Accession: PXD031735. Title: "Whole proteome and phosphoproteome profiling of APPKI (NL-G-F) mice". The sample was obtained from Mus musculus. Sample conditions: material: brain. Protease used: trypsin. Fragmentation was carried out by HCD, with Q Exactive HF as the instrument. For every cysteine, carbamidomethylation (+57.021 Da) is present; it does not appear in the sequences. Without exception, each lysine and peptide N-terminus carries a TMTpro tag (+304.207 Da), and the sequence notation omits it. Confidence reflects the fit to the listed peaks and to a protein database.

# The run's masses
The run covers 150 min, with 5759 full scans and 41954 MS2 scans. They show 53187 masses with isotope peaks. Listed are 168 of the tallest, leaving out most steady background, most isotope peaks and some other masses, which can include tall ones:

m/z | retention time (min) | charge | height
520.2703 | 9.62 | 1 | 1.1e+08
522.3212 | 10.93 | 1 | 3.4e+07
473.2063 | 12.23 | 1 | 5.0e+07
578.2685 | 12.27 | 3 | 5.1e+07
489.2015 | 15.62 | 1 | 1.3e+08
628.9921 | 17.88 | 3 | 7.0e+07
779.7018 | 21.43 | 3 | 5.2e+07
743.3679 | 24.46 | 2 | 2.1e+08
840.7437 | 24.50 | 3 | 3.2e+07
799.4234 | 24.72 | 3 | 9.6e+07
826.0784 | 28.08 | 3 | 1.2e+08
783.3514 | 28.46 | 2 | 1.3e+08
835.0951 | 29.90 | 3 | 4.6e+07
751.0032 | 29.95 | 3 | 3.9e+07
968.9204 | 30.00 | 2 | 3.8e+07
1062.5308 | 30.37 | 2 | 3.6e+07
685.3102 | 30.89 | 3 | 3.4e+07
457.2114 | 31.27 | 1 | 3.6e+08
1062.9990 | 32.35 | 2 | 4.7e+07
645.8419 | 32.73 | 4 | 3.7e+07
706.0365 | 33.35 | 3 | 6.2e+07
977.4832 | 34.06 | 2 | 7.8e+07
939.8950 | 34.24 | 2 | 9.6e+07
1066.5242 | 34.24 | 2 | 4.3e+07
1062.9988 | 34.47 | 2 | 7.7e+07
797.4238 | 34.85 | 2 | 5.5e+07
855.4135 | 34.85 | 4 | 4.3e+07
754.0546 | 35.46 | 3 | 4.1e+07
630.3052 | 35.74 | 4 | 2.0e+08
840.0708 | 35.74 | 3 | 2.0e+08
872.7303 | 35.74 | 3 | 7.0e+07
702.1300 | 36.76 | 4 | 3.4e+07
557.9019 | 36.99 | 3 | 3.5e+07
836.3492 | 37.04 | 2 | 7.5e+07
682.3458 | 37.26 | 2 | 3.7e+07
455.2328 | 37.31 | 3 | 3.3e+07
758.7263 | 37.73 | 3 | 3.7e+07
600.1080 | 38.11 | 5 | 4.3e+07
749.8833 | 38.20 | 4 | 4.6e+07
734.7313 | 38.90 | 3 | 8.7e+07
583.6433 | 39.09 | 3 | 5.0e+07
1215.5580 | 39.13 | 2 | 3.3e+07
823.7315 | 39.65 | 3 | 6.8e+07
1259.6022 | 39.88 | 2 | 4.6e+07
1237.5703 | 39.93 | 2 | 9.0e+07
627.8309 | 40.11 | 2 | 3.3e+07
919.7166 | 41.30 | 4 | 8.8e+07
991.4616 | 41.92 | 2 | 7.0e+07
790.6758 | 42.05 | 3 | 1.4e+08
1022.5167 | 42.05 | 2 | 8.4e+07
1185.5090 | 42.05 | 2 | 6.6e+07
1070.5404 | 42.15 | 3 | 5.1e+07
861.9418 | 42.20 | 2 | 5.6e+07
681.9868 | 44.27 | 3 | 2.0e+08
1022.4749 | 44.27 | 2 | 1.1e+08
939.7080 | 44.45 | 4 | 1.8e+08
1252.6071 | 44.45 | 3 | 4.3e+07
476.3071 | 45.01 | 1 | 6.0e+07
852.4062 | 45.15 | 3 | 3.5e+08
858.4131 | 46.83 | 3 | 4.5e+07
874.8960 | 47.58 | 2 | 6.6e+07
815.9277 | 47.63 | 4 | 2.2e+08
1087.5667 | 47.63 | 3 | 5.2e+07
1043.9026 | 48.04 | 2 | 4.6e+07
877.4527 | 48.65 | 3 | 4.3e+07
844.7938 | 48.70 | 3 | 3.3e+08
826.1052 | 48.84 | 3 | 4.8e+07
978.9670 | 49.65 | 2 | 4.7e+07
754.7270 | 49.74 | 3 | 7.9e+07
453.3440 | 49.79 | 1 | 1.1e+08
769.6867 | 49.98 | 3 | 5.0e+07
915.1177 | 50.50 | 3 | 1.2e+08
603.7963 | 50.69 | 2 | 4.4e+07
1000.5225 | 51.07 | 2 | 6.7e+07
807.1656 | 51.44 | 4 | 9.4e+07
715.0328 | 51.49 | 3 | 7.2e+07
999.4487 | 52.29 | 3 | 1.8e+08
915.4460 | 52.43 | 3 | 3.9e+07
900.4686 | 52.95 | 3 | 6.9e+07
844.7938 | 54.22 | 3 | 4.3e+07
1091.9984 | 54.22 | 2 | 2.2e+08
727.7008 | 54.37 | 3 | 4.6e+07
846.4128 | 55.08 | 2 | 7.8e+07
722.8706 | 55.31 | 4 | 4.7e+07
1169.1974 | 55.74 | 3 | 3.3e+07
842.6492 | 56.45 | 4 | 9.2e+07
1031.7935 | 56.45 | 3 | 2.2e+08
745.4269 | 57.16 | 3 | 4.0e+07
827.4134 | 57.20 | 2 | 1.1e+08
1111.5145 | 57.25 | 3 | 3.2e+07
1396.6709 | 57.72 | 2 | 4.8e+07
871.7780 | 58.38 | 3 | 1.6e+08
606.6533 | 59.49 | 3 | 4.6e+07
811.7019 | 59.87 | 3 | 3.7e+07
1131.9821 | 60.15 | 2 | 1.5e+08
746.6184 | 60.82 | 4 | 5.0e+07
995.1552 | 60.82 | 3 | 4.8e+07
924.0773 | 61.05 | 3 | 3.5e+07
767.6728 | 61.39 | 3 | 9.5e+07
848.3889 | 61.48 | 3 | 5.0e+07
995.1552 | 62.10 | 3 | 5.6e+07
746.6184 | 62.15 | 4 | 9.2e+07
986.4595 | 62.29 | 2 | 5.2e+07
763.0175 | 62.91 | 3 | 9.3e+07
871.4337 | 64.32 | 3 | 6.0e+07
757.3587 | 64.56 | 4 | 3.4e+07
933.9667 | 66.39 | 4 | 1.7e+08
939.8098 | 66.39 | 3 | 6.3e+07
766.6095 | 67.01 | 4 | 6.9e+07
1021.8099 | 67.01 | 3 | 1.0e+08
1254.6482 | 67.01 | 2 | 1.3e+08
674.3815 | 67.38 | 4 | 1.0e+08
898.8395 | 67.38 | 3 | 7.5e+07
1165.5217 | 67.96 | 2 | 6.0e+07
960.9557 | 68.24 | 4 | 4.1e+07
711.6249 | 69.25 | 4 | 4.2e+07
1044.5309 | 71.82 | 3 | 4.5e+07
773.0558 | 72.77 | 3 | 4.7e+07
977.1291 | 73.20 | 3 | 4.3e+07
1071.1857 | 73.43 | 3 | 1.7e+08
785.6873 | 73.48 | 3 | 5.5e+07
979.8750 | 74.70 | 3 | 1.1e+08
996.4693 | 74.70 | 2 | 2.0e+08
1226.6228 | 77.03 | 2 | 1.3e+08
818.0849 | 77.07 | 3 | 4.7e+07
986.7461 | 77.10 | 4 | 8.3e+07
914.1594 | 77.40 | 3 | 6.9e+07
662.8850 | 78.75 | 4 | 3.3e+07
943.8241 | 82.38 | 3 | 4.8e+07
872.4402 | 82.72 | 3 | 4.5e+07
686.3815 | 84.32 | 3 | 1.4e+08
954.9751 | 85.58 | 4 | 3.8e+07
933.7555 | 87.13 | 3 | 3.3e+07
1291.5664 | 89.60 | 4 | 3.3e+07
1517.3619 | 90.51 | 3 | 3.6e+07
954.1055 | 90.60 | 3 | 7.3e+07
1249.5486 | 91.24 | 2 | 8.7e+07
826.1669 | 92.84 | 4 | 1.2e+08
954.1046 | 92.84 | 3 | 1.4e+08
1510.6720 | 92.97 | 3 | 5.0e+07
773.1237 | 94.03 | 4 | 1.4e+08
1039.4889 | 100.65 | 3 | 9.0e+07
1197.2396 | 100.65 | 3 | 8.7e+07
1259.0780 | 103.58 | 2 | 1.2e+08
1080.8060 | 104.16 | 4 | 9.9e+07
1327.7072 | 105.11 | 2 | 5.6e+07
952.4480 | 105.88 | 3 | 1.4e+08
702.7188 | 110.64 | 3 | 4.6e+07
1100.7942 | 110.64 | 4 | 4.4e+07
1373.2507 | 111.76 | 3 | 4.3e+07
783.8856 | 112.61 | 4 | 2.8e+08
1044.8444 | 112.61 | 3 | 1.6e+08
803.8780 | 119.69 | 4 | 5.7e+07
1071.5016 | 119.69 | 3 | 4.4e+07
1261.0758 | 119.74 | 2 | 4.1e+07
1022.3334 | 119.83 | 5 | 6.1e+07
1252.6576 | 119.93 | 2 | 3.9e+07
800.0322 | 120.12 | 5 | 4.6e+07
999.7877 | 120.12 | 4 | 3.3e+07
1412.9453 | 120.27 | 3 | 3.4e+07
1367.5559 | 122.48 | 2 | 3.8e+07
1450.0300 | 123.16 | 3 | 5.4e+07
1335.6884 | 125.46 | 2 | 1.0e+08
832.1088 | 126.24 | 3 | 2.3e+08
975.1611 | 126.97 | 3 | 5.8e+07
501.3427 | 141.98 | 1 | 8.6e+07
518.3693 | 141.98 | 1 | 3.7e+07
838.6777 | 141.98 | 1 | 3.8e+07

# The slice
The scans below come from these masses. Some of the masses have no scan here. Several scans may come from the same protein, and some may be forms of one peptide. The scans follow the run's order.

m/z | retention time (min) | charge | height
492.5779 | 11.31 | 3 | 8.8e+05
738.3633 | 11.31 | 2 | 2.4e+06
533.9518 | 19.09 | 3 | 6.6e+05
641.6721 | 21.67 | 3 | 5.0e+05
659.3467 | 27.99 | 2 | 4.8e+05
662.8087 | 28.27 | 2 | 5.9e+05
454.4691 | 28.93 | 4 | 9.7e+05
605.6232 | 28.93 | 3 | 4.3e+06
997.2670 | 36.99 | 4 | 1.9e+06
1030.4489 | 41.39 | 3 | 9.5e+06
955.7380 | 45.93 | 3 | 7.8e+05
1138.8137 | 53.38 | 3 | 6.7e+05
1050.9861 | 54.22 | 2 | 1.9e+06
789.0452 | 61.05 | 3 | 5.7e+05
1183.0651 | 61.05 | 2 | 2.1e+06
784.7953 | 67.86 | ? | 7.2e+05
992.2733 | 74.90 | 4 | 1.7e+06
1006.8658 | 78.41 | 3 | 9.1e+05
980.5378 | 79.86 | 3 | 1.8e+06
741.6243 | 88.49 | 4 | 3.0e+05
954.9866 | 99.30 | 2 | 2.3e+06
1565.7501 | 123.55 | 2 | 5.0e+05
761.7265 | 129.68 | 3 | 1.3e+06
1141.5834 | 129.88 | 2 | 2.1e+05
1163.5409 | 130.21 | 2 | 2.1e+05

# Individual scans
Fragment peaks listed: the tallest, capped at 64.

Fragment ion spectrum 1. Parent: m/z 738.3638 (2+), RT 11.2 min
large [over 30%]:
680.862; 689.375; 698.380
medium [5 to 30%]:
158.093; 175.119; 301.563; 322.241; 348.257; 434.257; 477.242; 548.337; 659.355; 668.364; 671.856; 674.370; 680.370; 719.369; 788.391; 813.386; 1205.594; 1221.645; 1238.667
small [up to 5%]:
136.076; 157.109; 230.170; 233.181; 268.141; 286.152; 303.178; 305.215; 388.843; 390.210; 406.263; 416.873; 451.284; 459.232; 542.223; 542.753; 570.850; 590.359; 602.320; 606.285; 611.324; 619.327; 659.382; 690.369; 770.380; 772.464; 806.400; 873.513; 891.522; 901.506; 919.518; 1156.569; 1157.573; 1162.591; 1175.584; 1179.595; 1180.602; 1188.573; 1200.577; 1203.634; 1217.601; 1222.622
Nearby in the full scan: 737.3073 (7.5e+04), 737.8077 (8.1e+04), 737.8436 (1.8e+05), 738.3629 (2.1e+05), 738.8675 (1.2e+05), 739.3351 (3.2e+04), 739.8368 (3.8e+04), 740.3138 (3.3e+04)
Sequence: ERS(ph)LESSQR
Assignment confidence: 99%
Not ruled out: nothing close
Protein: Disks large-associated protein 1 (Dlgap1, Q9D415)
Fragment assignments:
mz,ion
175.119,y1
303.178,y2
390.210,y3
477.242,y4
606.285,y5
719.369,y6
434.257,b1
590.359,b2
157.109,y1-H2O
158.093,y1-NH3
286.152,y2-NH3
459.232,y4-H2O
788.391,y7-H3PO4
659.382,b3-H3PO4
772.464,b4-H3PO4
901.506,b5-H3PO4
1203.634,b8-H3PO4
602.320,b8-H3PO4^2+
406.263,a1
689.375,precursor-H3PO4^2+
305.215,intact tag

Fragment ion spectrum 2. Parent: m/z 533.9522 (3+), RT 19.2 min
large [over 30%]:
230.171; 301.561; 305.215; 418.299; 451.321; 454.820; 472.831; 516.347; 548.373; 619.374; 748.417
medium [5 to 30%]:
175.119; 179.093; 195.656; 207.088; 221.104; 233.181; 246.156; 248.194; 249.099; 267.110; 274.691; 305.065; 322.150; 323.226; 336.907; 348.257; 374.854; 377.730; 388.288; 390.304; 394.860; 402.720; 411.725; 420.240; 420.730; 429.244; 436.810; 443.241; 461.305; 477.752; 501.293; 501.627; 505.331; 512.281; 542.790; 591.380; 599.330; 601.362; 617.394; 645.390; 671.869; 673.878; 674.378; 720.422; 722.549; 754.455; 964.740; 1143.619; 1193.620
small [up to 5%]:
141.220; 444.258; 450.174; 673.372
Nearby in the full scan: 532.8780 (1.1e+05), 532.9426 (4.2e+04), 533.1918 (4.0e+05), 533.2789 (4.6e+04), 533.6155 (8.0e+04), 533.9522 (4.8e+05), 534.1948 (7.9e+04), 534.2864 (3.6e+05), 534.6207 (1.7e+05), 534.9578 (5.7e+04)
Sequence: ISNEHS(ph)PK
Assignment confidence: 99%
Not ruled out: nothing close
Protein: Disks large-associated protein 1 (Dlgap1, Q9D415)
Fragment assignments:
mz,ion
451.321,y1
548.373,y2
274.691,y2^2+
418.299,b1
505.331,b2
619.374,b3
748.417,b4
443.241,b5^2+
617.394,y3-H3PO4
754.455,y4-H3PO4
377.730,y4-H3PO4^2+
542.790,y7-H3PO4^2+
601.362,b3-H2O
477.752,b6-H3PO4^2+
390.304,a1
591.380,a3
720.422,a4
501.293,precursor-H3PO4^3+
305.215,intact tag
501.627,precursor-H3PO4^3+ isotope

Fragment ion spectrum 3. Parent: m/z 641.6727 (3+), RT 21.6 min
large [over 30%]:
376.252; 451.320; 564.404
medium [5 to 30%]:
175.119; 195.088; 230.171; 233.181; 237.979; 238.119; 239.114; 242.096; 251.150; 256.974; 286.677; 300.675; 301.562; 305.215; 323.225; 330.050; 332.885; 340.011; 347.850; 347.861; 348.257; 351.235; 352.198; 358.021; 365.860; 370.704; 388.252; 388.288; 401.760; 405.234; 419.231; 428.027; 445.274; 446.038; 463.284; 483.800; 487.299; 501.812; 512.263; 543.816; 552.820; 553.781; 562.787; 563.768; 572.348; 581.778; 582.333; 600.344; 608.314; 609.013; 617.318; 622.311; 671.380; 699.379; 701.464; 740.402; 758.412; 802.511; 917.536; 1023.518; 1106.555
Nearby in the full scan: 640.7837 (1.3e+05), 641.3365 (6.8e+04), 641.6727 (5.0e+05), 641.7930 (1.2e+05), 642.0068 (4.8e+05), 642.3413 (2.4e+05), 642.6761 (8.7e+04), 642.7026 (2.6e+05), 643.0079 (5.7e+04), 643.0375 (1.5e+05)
Sequence: ASHAS(ph)PADTHLK
Assignment confidence: 99%
Not ruled out: nothing close
Protein: Homer protein homolog 2 (Homer2, Q9QWW1)
Fragment assignments:
mz,ion
451.320,y1
564.404,y2
701.464,y3
351.235,y3^2+
802.511,y4
401.760,y4^2+
917.536,y5
376.252,b1
463.284,b2
600.344,b3
300.675,b3^2+
671.380,b4
445.274,b2-H2O
582.333,b3-H2O
740.402,b5-H3PO4
370.704,b5-H3PO4^2+
419.231,b6-H3PO4^2+
1023.518,b8-H3PO4
512.263,b8-H3PO4^2+
562.787,b9-H3PO4^2+
348.257,a1
572.348,a3
609.013,precursor-H3PO4^3+
239.114,int. TH
251.150,int. HL
352.198,int. THL
305.215,intact tag

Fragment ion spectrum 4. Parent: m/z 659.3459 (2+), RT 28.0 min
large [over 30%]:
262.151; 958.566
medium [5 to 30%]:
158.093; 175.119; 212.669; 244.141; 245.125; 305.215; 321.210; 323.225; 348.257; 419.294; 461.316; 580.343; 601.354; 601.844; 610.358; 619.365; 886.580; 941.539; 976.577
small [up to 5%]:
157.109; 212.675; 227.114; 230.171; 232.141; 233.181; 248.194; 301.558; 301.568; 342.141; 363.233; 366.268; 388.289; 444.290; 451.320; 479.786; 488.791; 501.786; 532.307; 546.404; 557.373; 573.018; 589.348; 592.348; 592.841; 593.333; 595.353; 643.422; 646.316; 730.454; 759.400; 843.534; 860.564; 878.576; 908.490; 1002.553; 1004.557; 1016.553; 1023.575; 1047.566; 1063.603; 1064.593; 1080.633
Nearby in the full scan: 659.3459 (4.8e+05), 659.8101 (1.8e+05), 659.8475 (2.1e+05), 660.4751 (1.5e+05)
Sequence: RIS(ph)SLDSR
Assignment confidence: 55%
Not ruled out: RISS(ph)LDSR (40%)
The peaks do not settle the modification site.
Protein: Synaptotagmin-17 (Syt17, Q920M7)
Fragment assignments for the leading candidate:
mz,ion
175.119,y1
262.151,y2
461.316,b1
157.109,y1-H2O
158.093,y1-NH3
244.141,y2-H2O
245.125,y2-NH3
646.316,y6-H3PO4
759.400,y7-H3PO4
557.373,b2-NH3
643.422,b3-H3PO4
730.454,b4-H3PO4
843.534,b5-H3PO4
958.566,b6-H3PO4
479.786,b6-H3PO4^2+
546.404,a2
610.358,precursor-H3PO4^2+
305.215,intact tag

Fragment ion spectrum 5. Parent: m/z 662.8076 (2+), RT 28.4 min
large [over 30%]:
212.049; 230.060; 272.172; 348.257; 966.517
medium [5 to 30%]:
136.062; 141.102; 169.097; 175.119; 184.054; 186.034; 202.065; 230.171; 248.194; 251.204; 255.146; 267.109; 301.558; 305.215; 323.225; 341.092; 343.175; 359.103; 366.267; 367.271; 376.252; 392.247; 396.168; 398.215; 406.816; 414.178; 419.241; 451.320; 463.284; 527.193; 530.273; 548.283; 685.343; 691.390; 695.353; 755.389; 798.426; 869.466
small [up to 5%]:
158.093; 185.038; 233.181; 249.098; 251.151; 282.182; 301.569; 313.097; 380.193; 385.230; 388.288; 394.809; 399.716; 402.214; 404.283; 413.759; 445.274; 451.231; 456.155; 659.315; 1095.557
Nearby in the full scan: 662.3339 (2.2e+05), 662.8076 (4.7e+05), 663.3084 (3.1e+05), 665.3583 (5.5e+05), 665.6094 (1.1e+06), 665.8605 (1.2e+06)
Sequence: VT(ph)RGAS(ph)NR
Assignment confidence: 90%
Not ruled out: nothing close
Protein: Bystin (Bysl, O54825)
Fragment assignments:
mz,ion
175.119,y1
456.155,y3
527.193,y4
404.283,b1
798.426,b4
399.716,b4^2+
869.466,b5
158.093,y1-NH3
305.215,intact tag

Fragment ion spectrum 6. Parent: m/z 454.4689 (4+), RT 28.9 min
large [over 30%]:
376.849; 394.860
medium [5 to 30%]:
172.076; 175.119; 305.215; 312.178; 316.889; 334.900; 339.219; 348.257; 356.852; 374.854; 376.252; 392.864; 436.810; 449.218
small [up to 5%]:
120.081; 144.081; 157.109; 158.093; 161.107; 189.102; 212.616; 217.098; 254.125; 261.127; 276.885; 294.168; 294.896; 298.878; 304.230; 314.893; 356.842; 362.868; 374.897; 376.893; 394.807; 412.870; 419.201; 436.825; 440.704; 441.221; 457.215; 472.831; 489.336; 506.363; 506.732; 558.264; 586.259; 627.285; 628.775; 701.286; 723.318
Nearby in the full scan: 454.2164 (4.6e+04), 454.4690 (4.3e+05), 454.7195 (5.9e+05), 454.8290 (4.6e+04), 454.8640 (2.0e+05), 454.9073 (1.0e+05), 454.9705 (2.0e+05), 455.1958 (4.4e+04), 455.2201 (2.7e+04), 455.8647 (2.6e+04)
Sequence: ALS(ph)FDNRGEEHR
Assignment confidence: 99%
Not ruled out: nothing close
Protein: Protein kinase C epsilon type (Prkce, P16054)
Fragment assignments:
mz,ion
175.119,y1
312.178,y2
441.221,y3
627.285,y5
449.218,y7^2+
506.732,y8^2+
376.252,b1
489.336,b2
157.109,y1-H2O
158.093,y1-NH3
294.168,y2-H2O
440.704,y7-NH3^2+
348.257,a1
457.215,int. NRGE
120.081,F immonium
305.215,intact tag

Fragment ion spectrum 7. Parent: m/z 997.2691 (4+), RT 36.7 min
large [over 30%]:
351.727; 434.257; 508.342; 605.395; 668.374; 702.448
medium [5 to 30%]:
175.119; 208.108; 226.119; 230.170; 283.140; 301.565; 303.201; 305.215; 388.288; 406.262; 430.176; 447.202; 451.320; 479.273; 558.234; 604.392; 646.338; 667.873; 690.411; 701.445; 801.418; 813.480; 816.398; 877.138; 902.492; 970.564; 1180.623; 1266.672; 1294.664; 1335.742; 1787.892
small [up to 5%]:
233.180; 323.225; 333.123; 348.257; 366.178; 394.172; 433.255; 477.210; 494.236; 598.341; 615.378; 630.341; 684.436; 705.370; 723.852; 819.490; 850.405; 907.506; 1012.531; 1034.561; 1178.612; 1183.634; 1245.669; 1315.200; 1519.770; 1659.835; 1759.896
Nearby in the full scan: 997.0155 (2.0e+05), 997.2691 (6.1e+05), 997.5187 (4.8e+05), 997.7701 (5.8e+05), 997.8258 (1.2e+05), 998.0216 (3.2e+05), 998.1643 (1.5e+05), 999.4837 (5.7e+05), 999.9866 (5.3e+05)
Sequence: EPDSSKT(ph)PPQRPPPQGGPGQPQGM(ox)QPPGK
Assignment confidence: 65%
Not ruled out: EPDS(ph)SKTPPQRPPPQGGPGQPQGM(ox)QPPGK (15%); EPDSS(ph)KTPPQRPPPQGGPGQPQGM(ox)QPPGK (10%)
The peaks do not settle the modification site.
Protein: Synapsin-2 (Syn2, Q64332)
Fragment assignments for the leading candidate:
mz,ion
451.320,y1
508.342,y2
605.395,y3
303.201,y3^2+
702.448,y4
351.727,y4^2+
1034.561,y7
630.341,y9^2+
434.257,b1
646.338,b3
684.436,y4-H2O
813.480,y5-NH3
970.564,y7-CH4SO
598.341,y9-CH4SO^2+
1335.742,b7-H3PO4
668.374,b7-H3PO4^2+
907.506,b11-H3PO4^2+
1315.200,b20-H3PO4^2+
406.262,a1
226.119,int. PQ
283.140,int. PQG
333.123,int. QGM(ox)
430.176,int. PQGM(ox)
479.273,int. PPQR
494.236,int. PQGGPG
558.234,int. PQGM(ox)Q
305.215,intact tag

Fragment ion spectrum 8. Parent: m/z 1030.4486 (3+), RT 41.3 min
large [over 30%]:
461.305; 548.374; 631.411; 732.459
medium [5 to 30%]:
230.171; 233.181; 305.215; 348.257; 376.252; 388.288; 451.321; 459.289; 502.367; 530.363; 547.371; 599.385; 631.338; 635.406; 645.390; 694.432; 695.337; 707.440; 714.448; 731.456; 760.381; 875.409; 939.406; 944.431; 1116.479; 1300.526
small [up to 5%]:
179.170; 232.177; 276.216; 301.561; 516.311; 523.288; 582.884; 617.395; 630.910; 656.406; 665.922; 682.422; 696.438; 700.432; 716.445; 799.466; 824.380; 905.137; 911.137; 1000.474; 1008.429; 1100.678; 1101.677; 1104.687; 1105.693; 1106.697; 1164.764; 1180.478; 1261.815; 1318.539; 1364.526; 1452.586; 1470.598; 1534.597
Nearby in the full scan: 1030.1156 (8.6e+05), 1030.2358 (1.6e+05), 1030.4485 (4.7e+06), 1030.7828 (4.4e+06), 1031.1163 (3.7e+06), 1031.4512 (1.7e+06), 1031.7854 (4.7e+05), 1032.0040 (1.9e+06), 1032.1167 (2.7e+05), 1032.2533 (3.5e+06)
Sequence: AM(ox)GDEDS(ph)GDS(ph)DTS(ph)PKPSPK
Assignment confidence: 95%
Not ruled out: nothing close
Protein: Disks large-associated protein 1 (Dlgap1, Q9D415)
Fragment assignments:
mz,ion
451.321,y1
548.374,y2
635.406,y3
732.459,y4
1164.764,y5
582.884,y5^2+
1261.815,y6
631.411,y6^2+
376.252,b1
523.288,b2
695.337,b4
824.380,b5
939.406,b6
530.363,y2-H2O
617.395,y3-H2O
714.448,y4-H2O
665.922,y7-H3PO4^2+
716.445,y8-H3PO4^2+
459.289,b2-CH4SO
516.311,b3-CH4SO
631.338,b4-CH4SO
760.381,b5-CH4SO
875.409,b6-CH4SO
1008.429,b7-H3PO4
1180.478,b9-H3PO4
348.257,a1
305.215,intact tag

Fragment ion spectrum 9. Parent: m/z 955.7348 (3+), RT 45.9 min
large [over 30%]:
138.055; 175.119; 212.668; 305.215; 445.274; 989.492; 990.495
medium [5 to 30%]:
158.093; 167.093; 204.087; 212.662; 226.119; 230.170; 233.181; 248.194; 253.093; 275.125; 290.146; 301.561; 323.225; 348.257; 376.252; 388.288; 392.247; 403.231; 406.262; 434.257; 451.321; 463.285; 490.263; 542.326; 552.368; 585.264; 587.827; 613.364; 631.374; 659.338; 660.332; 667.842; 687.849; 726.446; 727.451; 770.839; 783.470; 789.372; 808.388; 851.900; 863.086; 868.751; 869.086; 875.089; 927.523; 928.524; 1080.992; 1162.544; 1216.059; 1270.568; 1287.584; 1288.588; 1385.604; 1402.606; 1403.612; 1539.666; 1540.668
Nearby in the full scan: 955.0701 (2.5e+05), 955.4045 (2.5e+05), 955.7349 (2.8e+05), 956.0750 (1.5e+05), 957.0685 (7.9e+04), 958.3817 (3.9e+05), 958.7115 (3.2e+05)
Sequence: AS(ph)PALGSGHHDGS(ph)GDSLEM(ox)SSLDR with an M+2 precursor
Assignment confidence: 70%
Not ruled out: AS(ph)PALGSGHHDGSGDS(ph)LEM(ox)SSLDR with an M+2 precursor (15%); AS(ph)PALGSGHHDGSGDSLEM(ox)S(ph)SLDR with an M+2 precursor (5%)
The peaks do not settle the modification site.
Protein: Mitochondrial import receptor subunit TOM70 (Tomm70, Q9CZW5)
Fragment assignments for the leading candidate:
mz,ion
175.119,y1
290.146,y2
403.231,y3
490.263,y4
376.252,b1
158.093,y1-NH3
660.332,y6-CH4SO
789.372,y7-CH4SO
989.492,y9-CH4SO
445.274,b2-H3PO4
542.326,b3-H3PO4
613.364,b4-H3PO4
726.446,b5-H3PO4
783.470,b6-H3PO4
927.523,b8-H3PO4
348.257,a1
305.215,intact tag
727.451,b5-H3PO4 isotope
928.524,b8-H3PO4 isotope
990.495,y9-CH4SO isotope

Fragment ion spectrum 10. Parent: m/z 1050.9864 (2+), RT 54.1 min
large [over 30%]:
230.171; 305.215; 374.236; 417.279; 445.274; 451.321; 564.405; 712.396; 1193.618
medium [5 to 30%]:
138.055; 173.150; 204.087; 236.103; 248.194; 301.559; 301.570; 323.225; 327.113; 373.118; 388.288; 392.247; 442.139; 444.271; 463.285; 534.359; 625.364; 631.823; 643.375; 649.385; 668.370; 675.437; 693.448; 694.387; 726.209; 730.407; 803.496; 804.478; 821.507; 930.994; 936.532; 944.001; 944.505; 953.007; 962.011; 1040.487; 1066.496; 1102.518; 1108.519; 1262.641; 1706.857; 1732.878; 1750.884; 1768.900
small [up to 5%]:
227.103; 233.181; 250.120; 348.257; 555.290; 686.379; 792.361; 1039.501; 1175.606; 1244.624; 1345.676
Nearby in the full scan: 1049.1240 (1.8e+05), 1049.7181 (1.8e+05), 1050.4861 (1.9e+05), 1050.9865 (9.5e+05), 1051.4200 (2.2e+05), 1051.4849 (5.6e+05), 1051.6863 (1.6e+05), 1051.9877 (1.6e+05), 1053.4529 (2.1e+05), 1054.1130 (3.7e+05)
Sequence: SAPT(ph)S(ph)PCDQELK
Assignment confidence: 95%
Not ruled out: nothing close
Protein: Protein kinase C epsilon type (Prkce, P16054)
Fragment assignments:
mz,ion
451.321,y1
564.405,y2
693.448,y3
821.507,y4
936.532,y5
1193.618,y7
392.247,b1
463.285,b2
675.437,y3-H2O
803.496,y4-H2O
804.478,y4-NH3
1175.606,y7-H2O
1262.641,y8-H3PO4
631.823,y8-H3PO4^2+
445.274,b2-H2O
643.375,b4-H3PO4
373.118,int. PCD
305.215,intact tag

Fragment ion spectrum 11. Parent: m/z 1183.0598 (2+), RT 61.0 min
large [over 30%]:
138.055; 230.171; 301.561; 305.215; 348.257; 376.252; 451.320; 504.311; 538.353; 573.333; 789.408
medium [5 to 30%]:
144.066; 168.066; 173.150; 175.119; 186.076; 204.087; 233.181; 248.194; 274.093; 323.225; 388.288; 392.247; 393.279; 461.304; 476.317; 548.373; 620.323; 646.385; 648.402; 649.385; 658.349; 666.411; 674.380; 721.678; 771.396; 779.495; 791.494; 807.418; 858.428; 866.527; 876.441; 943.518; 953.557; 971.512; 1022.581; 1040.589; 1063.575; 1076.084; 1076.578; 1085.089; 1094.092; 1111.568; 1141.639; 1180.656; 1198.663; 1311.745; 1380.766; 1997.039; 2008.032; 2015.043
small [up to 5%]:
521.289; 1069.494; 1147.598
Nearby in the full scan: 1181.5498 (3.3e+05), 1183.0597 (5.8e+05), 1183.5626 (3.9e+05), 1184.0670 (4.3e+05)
Sequence: AQS(ph)TDS(ph)LGTSSSLQSK
Assignment confidence: 70%
Not ruled out: AQST(ph)DS(ph)LGTSSSLQSK (30%)
The peaks do not settle the modification site.
Protein: Rab GTPase-binding effector protein 1 (Rabep1, O35551)
Fragment assignments for the leading candidate:
mz,ion
451.320,y1
538.353,y2
666.411,y3
779.495,y4
866.527,y5
953.557,y6
1040.589,y7
1141.639,y8
1198.663,y9
1311.745,y10
376.252,b1
504.311,b2
648.402,y3-H2O
649.385,y3-NH3
1022.581,y7-H2O
1180.656,y9-H2O
1380.766,y11-H3PO4
573.333,b3-H3PO4
674.380,b4-H3PO4
789.408,b5-H3PO4
1069.494,b7-H3PO4
348.257,a1
476.317,a2
305.215,intact tag

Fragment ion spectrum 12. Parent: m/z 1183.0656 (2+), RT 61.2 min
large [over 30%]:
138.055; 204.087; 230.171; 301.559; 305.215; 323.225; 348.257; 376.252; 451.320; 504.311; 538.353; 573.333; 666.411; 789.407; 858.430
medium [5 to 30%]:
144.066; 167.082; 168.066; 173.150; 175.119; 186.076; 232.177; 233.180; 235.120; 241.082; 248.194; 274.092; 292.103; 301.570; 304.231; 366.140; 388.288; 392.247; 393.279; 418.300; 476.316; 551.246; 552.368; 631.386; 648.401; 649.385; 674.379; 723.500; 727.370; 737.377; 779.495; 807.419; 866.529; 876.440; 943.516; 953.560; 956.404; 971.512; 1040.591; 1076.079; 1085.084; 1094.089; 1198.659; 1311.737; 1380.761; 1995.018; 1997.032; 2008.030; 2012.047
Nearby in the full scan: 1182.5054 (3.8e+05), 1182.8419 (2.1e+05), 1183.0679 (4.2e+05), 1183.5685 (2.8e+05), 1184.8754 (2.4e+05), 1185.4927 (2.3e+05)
Sequence: AQS(ph)TDS(ph)LGTSSSLQSK
Assignment confidence: 85%
Not ruled out: AQST(ph)DS(ph)LGTSSSLQSK (15%)
The peaks do not settle the modification site.
Protein: Rab GTPase-binding effector protein 1 (Rabep1, O35551)
Fragment assignments for the leading candidate:
mz,ion
451.320,y1
538.353,y2
666.411,y3
779.495,y4
866.529,y5
953.560,y6
1040.591,y7
1198.659,y9
1311.737,y10
376.252,b1
504.311,b2
648.401,y3-H2O
649.385,y3-NH3
1380.761,y11-H3PO4
573.333,b3-H3PO4
674.379,b4-H3PO4
789.407,b5-H3PO4
956.404,b6-H3PO4
348.257,a1
476.316,a2
305.215,intact tag

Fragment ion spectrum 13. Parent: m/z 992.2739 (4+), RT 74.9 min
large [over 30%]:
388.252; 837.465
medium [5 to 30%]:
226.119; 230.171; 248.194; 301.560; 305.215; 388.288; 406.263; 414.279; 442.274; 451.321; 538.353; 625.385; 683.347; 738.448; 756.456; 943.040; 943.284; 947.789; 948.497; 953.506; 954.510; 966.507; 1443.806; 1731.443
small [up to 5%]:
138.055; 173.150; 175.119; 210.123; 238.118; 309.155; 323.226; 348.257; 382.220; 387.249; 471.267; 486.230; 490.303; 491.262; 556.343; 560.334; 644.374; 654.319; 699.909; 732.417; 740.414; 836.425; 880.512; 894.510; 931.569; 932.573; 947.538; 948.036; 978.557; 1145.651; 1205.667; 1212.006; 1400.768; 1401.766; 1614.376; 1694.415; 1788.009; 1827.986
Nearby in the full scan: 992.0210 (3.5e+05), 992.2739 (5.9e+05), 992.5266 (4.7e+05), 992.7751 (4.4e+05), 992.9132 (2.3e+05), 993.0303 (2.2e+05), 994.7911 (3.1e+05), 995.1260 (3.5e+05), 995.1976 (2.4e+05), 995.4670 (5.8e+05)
Sequence: T(ph)PALS(ph)PQRPLTTQQPQSGTLKEPDSSK with an M+1 precursor
Assignment confidence: 75%
Not ruled out: nothing close
Protein: Synapsin-2 (Syn2, Q64332), if the peptide is right
Fragment assignments:
mz,ion
451.321,y1
538.353,y2
625.385,y3
740.414,y4
837.465,y5
966.507,y6
699.909,y7^2+
756.456,y8^2+
943.040,y12^2+
486.230,b1
654.319,b3
948.497,y6-H2O
556.343,b3-H3PO4
836.425,b5-H3PO4
382.220,int. PQR
305.215,intact tag

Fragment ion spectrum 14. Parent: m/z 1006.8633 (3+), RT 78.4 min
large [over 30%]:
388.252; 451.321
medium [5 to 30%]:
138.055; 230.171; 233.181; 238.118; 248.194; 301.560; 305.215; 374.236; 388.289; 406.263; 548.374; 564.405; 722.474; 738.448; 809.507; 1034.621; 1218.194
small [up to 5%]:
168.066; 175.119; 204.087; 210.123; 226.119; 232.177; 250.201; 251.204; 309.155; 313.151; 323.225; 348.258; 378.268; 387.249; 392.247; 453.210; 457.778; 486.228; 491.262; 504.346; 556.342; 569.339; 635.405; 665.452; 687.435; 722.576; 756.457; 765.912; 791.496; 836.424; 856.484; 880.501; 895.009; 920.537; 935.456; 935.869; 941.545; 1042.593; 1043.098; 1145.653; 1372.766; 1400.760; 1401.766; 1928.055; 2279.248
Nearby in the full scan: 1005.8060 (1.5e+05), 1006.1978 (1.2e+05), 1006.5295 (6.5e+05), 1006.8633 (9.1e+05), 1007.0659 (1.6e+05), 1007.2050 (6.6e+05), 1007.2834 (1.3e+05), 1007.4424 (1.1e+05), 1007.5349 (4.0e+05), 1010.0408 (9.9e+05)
Sequence: TPALS(ph)PQRPLT(ph)TQQPQSGTLK with an M+1 precursor
Assignment confidence: 30%
Not ruled out: T(ph)PALSPQRPLT(ph)TQQPQSGTLK with an M+1 precursor (25%); TPALS(ph)PQRPLTT(ph)QQPQSGTLK with an M+1 precursor (25%); T(ph)PALSPQRPLTT(ph)QQPQSGTLK with an M+1 precursor (20%)
The peaks do not settle the modification site.
Protein: Synapsin-2 (Syn2, Q64332)
Fragment assignments for the leading candidate:
mz,ion
451.321,y1
564.405,y2
665.452,y3
722.474,y4
809.507,y5
1034.621,y7
406.263,b1
687.435,b4
791.496,y5-H2O
920.537,y6-NH3
1145.653,y8-NH3
556.342,b3-H2O
756.457,b5-H3PO4
836.424,b5-H2O
569.339,b8-H3PO4^2+
378.268,a1
313.151,int. PQS
305.215,intact tag

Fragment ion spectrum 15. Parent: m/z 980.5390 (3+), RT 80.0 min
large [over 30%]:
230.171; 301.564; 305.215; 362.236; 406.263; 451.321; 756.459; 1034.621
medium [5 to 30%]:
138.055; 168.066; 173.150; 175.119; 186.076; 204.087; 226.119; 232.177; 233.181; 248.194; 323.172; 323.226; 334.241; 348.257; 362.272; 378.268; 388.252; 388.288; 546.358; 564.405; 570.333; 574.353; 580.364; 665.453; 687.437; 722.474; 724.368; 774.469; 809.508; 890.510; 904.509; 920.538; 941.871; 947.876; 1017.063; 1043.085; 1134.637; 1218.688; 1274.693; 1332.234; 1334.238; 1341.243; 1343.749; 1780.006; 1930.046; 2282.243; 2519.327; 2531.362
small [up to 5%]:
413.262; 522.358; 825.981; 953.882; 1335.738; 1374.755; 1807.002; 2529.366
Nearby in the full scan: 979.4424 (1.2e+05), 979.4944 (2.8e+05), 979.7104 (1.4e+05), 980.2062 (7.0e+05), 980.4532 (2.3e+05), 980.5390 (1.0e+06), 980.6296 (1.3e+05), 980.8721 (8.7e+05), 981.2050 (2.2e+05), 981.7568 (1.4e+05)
Sequence: TPALSPQRPLT(ph)TQQ(deam)PQSGTLK with an M+1 precursor
Assignment confidence: 55%
Not ruled out: TPALSPQRPLT(ph)TQ(deam)QPQSGTLK with an M+1 precursor (15%); TPALSPQ(deam)RPLT(ph)TQQPQSGTLK with an M+1 precursor (5%); TPALS(ph)PQRPLTTQQPQSGTLK with an M+2 precursor (5%)
Protein: Synapsin-2 (Syn2, Q64332)
Fragment assignments for the leading candidate:
mz,ion
451.321,y1
564.405,y2
665.453,y3
722.474,y4
809.508,y5
1034.621,y7
406.263,b1
574.353,b3
687.437,b4
774.469,b5
920.538,y6-NH3
1274.693,y9-NH3
1374.755,y10-H2O
756.459,b5-H2O
1807.002,b14-H3PO4
378.268,a1
546.358,a3
226.119,int. PQ
305.215,intact tag

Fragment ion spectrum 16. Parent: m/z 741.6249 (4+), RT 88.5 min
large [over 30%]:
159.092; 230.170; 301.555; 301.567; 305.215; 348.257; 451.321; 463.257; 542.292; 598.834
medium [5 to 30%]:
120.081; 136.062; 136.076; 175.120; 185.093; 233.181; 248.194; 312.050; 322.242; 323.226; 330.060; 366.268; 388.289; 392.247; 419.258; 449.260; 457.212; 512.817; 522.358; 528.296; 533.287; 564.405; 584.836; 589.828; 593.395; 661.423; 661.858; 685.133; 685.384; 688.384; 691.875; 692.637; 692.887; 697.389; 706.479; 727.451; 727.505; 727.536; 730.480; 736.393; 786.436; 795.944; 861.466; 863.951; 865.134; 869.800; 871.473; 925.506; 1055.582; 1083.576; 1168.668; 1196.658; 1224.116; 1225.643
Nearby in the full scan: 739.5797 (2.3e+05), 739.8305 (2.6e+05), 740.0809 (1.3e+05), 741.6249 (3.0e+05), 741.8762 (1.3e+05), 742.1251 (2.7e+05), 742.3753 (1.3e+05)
Sequence: RTFSEASIWSQQS(ph)SRPS(ph)LK
Assignment confidence: 30%
Not ruled out: RTFSEASIWSQQSS(ph)RPS(ph)LK (30%); RTFSEASIWSQQS(ph)S(ph)RPSLK (10%); RTFSEASIWS(ph)QQSSRPS(ph)LK (10%)
The peaks do not settle the modification site.
Protein: ATP-binding cassette sub-family C member 4 (Abcc4, E9Q236), if the peptide is right
Fragment assignments for the leading candidate:
mz,ion
451.321,y1
564.405,y2
925.506,b5
463.257,b5^2+
1083.576,b7
542.292,b7^2+
1196.658,b8
598.834,b8^2+
691.875,b9^2+
730.480,y4-H3PO4
533.287,b7-H2O^2+
589.828,b8-H2O^2+
1055.582,a7
1168.668,a8
120.081,F immonium
159.092,W immonium
305.215,intact tag

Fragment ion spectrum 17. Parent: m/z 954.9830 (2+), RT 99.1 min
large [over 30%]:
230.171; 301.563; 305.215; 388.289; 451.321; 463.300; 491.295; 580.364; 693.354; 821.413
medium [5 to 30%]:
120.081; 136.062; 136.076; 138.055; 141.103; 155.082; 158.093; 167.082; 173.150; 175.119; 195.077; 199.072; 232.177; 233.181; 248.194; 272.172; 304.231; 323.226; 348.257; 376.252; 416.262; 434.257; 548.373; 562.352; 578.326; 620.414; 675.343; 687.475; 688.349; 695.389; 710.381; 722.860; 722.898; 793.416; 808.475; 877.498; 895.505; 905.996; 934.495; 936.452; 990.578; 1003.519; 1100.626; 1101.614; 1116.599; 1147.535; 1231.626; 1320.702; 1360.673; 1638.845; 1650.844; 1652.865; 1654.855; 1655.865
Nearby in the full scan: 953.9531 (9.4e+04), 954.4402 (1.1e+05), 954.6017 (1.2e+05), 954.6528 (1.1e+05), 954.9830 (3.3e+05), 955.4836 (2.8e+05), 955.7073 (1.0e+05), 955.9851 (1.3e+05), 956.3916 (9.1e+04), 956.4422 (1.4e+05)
Sequence: WSDQLS(ph)LDEK
Assignment confidence: 99%
Not ruled out: nothing close
Protein: WD repeat and FYVE domain-containing protein 3 (Wdfy3, Q6VNB8)
Fragment assignments:
mz,ion
451.321,y1
580.364,y2
695.389,y3
808.475,y4
491.295,b1
578.326,b2
693.354,b3
821.413,b4
934.495,b5
562.352,y2-H2O
877.498,y5-H3PO4
990.578,y6-H3PO4
1320.702,y9-H3PO4
675.343,b3-H2O
1003.519,b6-H3PO4
1116.599,b7-H3PO4
1231.626,b8-H3PO4
1360.673,b9-H3PO4
463.300,a1
793.416,a4
905.996,precursor-H3PO4^2+
305.215,intact tag

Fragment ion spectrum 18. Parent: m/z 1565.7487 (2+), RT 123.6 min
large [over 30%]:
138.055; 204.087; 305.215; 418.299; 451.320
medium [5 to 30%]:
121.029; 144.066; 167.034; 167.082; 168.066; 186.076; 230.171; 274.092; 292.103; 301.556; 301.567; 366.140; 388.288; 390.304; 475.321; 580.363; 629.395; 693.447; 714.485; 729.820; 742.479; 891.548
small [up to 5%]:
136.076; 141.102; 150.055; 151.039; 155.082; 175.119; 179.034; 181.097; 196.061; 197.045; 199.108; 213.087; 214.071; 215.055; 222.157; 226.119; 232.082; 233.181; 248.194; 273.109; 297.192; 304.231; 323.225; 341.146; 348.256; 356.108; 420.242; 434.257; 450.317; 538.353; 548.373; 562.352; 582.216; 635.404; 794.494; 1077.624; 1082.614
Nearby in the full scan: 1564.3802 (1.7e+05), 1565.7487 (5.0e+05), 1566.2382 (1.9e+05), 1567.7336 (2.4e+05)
Sequence: LGPGLPQDGS(ph)DEEDEEWPTLEK with an M+1 precursor
Assignment confidence: 99%
Not ruled out: nothing close
Protein: Bystin (Bysl, O54825)
Fragment assignments:
mz,ion
451.320,y1
580.363,y2
693.447,y3
794.494,y4
891.548,y5
1077.624,y6
418.299,b1
475.321,b2
629.395,b4
742.479,b5
1082.614,b8
562.352,y2-H2O
390.304,a1
714.485,a5
341.146,int. PQD
305.215,intact tag

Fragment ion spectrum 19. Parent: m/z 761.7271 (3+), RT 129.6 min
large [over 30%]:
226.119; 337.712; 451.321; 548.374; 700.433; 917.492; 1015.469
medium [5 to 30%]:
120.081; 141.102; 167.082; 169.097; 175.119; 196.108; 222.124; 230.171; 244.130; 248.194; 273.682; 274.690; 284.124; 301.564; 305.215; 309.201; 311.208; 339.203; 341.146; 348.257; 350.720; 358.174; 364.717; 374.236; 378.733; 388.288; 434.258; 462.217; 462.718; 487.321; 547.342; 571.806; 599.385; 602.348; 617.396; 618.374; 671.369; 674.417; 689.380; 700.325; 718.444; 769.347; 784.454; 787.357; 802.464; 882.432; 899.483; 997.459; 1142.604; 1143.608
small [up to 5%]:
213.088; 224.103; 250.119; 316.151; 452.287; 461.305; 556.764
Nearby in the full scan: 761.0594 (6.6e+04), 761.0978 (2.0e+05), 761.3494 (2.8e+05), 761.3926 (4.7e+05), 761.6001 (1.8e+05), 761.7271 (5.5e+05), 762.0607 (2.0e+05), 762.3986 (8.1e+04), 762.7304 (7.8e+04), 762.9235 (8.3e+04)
Sequence: S(ph)LDSLDPAGLLTS(ph)PK with an M+1 precursor
Assignment confidence: 98%
Not ruled out: nothing close
Protein: Disks large-associated protein 1 (Dlgap1, Q9D415)
Fragment assignments:
mz,ion
451.321,y1
548.374,y2
274.690,y2^2+
700.325,b3
787.357,b4
1015.469,b6
617.396,y3-H3PO4
309.201,y3-H3PO4^2+
718.444,y4-H3PO4
487.321,b2-H3PO4
602.348,b3-H3PO4
689.380,b4-H3PO4
769.347,b4-H2O
802.464,b5-H3PO4
882.432,b5-H2O
917.492,b6-H3PO4
997.459,b6-H2O
1142.604,b9-H3PO4
141.102,int. PA-CO
169.097,int. PA
213.088,int. DP
226.119,int. PAG
284.124,int. DPA
316.151,int. LDS
339.203,int. PAGL
341.146,int. DPAG
452.287,int. PAGLL
305.215,intact tag
1143.608,b9-H3PO4 isotope

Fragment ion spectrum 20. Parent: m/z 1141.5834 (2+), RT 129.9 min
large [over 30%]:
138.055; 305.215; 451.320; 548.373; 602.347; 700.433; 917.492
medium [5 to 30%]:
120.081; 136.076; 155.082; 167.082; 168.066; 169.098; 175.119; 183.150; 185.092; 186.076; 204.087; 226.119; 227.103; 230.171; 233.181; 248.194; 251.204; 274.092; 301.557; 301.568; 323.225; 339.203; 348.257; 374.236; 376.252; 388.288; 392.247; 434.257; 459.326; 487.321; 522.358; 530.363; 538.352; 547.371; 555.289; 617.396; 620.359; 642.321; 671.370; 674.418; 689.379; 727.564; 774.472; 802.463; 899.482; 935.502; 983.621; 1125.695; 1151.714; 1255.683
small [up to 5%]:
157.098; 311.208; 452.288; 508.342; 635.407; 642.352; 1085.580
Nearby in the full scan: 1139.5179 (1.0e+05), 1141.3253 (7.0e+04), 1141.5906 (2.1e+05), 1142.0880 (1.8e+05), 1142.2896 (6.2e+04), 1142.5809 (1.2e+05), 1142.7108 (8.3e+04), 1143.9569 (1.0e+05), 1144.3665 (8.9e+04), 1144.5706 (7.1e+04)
Sequence: S(ph)LDSLDPAGLLTS(ph)PK
Assignment confidence: 45%
Not ruled out: SLDS(ph)LDPAGLLTS(ph)PK (30%); S(ph)LDSLDPAGLLT(ph)SPK (10%); SLDS(ph)LDPAGLLT(ph)SPK (10%)
The peaks do not settle the modification site.
Protein: Disks large-associated protein 1 (Dlgap1, Q9D415)
Fragment assignments for the leading candidate:
mz,ion
451.320,y1
548.373,y2
530.363,y2-H2O
617.396,y3-H3PO4
487.321,b2-H3PO4
602.347,b3-H3PO4
689.379,b4-H3PO4
802.463,b5-H3PO4
917.492,b6-H3PO4
1085.580,b8-H3PO4
1255.683,b10-H3PO4
226.119,int. PAG
339.203,int. PAGL
452.288,int. PAGLL
305.215,intact tag

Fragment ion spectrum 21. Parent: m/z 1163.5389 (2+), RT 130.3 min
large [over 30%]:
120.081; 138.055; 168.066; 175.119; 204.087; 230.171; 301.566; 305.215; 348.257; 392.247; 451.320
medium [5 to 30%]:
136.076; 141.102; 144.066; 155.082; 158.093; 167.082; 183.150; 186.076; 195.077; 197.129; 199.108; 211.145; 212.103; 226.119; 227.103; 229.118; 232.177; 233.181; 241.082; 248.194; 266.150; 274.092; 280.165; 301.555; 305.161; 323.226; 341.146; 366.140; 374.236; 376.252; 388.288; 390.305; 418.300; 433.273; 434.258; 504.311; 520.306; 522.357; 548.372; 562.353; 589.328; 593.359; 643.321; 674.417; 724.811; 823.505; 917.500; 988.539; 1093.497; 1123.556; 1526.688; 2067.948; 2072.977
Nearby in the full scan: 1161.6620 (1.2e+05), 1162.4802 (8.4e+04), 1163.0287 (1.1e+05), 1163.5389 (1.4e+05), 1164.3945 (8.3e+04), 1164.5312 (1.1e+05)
Sequence: SQS(ph)LTNAFSFSESSFFR
Assignment confidence: 98%
Not ruled out: nothing close
Protein: Synapsin-2 (Syn2, Q64332)
Fragment assignments:
mz,ion
175.119,y1
643.321,y5
1093.497,y9
1526.688,y13
392.247,b1
520.306,b2
158.093,y1-NH3
305.161,y2-NH3
589.328,b3-H3PO4
917.500,b6-H3PO4
988.539,b7-H3PO4
120.081,F immonium
305.215,intact tag

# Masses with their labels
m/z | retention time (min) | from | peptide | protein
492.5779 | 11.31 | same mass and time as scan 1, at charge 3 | ERS(ph)LESSQR | Dlgap1
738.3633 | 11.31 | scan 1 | ERS(ph)LESSQR | Dlgap1
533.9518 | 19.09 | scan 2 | ISNEHS(ph)PK | Dlgap1
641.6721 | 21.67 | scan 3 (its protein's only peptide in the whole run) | ASHAS(ph)PADTHLK | Homer2 (rests on one peptide)
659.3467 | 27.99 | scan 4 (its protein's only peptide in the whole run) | RIS(ph)SLDSR (site uncertain) | Syt17 (rests on one peptide)
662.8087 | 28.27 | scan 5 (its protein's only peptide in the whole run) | VT(ph)RGAS(ph)NR | Bysl (rests on one peptide)
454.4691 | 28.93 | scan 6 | ALS(ph)FDNRGEEHR | Prkce
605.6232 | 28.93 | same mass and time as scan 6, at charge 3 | ALS(ph)FDNRGEEHR | Prkce
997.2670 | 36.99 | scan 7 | EPDSSKT(ph)PPQRPPPQGGPGQPQGM(ox)QPPGK (site uncertain) | Syn2
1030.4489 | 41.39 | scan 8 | AM(ox)GDEDS(ph)GDS(ph)DTS(ph)PKPSPK | Dlgap1
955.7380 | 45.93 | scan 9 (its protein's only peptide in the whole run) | AS(ph)PALGSGHHDGS(ph)GDSLEM(ox)SSLDR with an M+2 precursor (site uncertain) | Tomm70 (rests on one peptide)
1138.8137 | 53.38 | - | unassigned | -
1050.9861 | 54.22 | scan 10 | SAPT(ph)S(ph)PCDQELK | Prkce
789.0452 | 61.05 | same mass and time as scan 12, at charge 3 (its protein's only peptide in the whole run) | AQS(ph)TDS(ph)LGTSSSLQSK (site uncertain) | Rabep1 (rests on one peptide)
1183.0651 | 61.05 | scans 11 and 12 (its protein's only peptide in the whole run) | AQS(ph)TDS(ph)LGTSSSLQSK (site uncertain) | Rabep1 (rests on one peptide)
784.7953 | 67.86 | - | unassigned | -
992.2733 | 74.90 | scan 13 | T(ph)PALS(ph)PQRPLTTQQPQSGTLKEPDSSK with an M+1 precursor (uncertain) | Syn2, if the peptide is right
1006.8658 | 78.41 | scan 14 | TPALS(ph)PQRPLT(ph)TQQPQSGTLK with an M+1 precursor (site uncertain) | Syn2
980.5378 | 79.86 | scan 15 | TPALSPQRPLT(ph)TQQ(deam)PQSGTLK with an M+1 precursor (modification uncertain) | Syn2
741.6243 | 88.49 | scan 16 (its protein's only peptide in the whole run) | RTFSEASIWSQQS(ph)SRPS(ph)LK (only a guess) | Abcc4, if the peptide is right (rests on one peptide)
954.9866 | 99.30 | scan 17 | WSDQLS(ph)LDEK | Wdfy3
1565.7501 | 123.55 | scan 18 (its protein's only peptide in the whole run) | LGPGLPQDGS(ph)DEEDEEWPTLEK with an M+1 precursor | Bysl (rests on one peptide)
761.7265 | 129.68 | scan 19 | S(ph)LDSLDPAGLLTS(ph)PK with an M+1 precursor | Dlgap1
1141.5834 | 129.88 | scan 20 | S(ph)LDSLDPAGLLTS(ph)PK (site uncertain) | Dlgap1
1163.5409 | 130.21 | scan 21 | SQS(ph)LTNAFSFSESSFFR | Syn2

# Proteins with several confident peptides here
- Scans 1, 2, 8, 19 and 20: 4 peptides of Disks large-associated protein 1 (Dlgap1, Q9D415). These scans cover residues 356-374, 398-405, 425-439 and 945-953 of its 992 residues.
- Scans 5 and 18: 2 peptides of Bystin (Bysl, O54825). These scans cover residues 6-13 and 88-109 of its 436 residues.
- Scans 6 and 10: 2 peptides of Protein kinase C epsilon type (Prkce, P16054). These scans cover residues 346-357 and 366-377 of its 737 residues.
- Scans 7, 14, 15 and 21: 3 peptides of Synapsin-2 (Syn2, Q64332). These scans cover residues 422-471 and 544-560 of its 586 residues. Scan 13 may belong here too.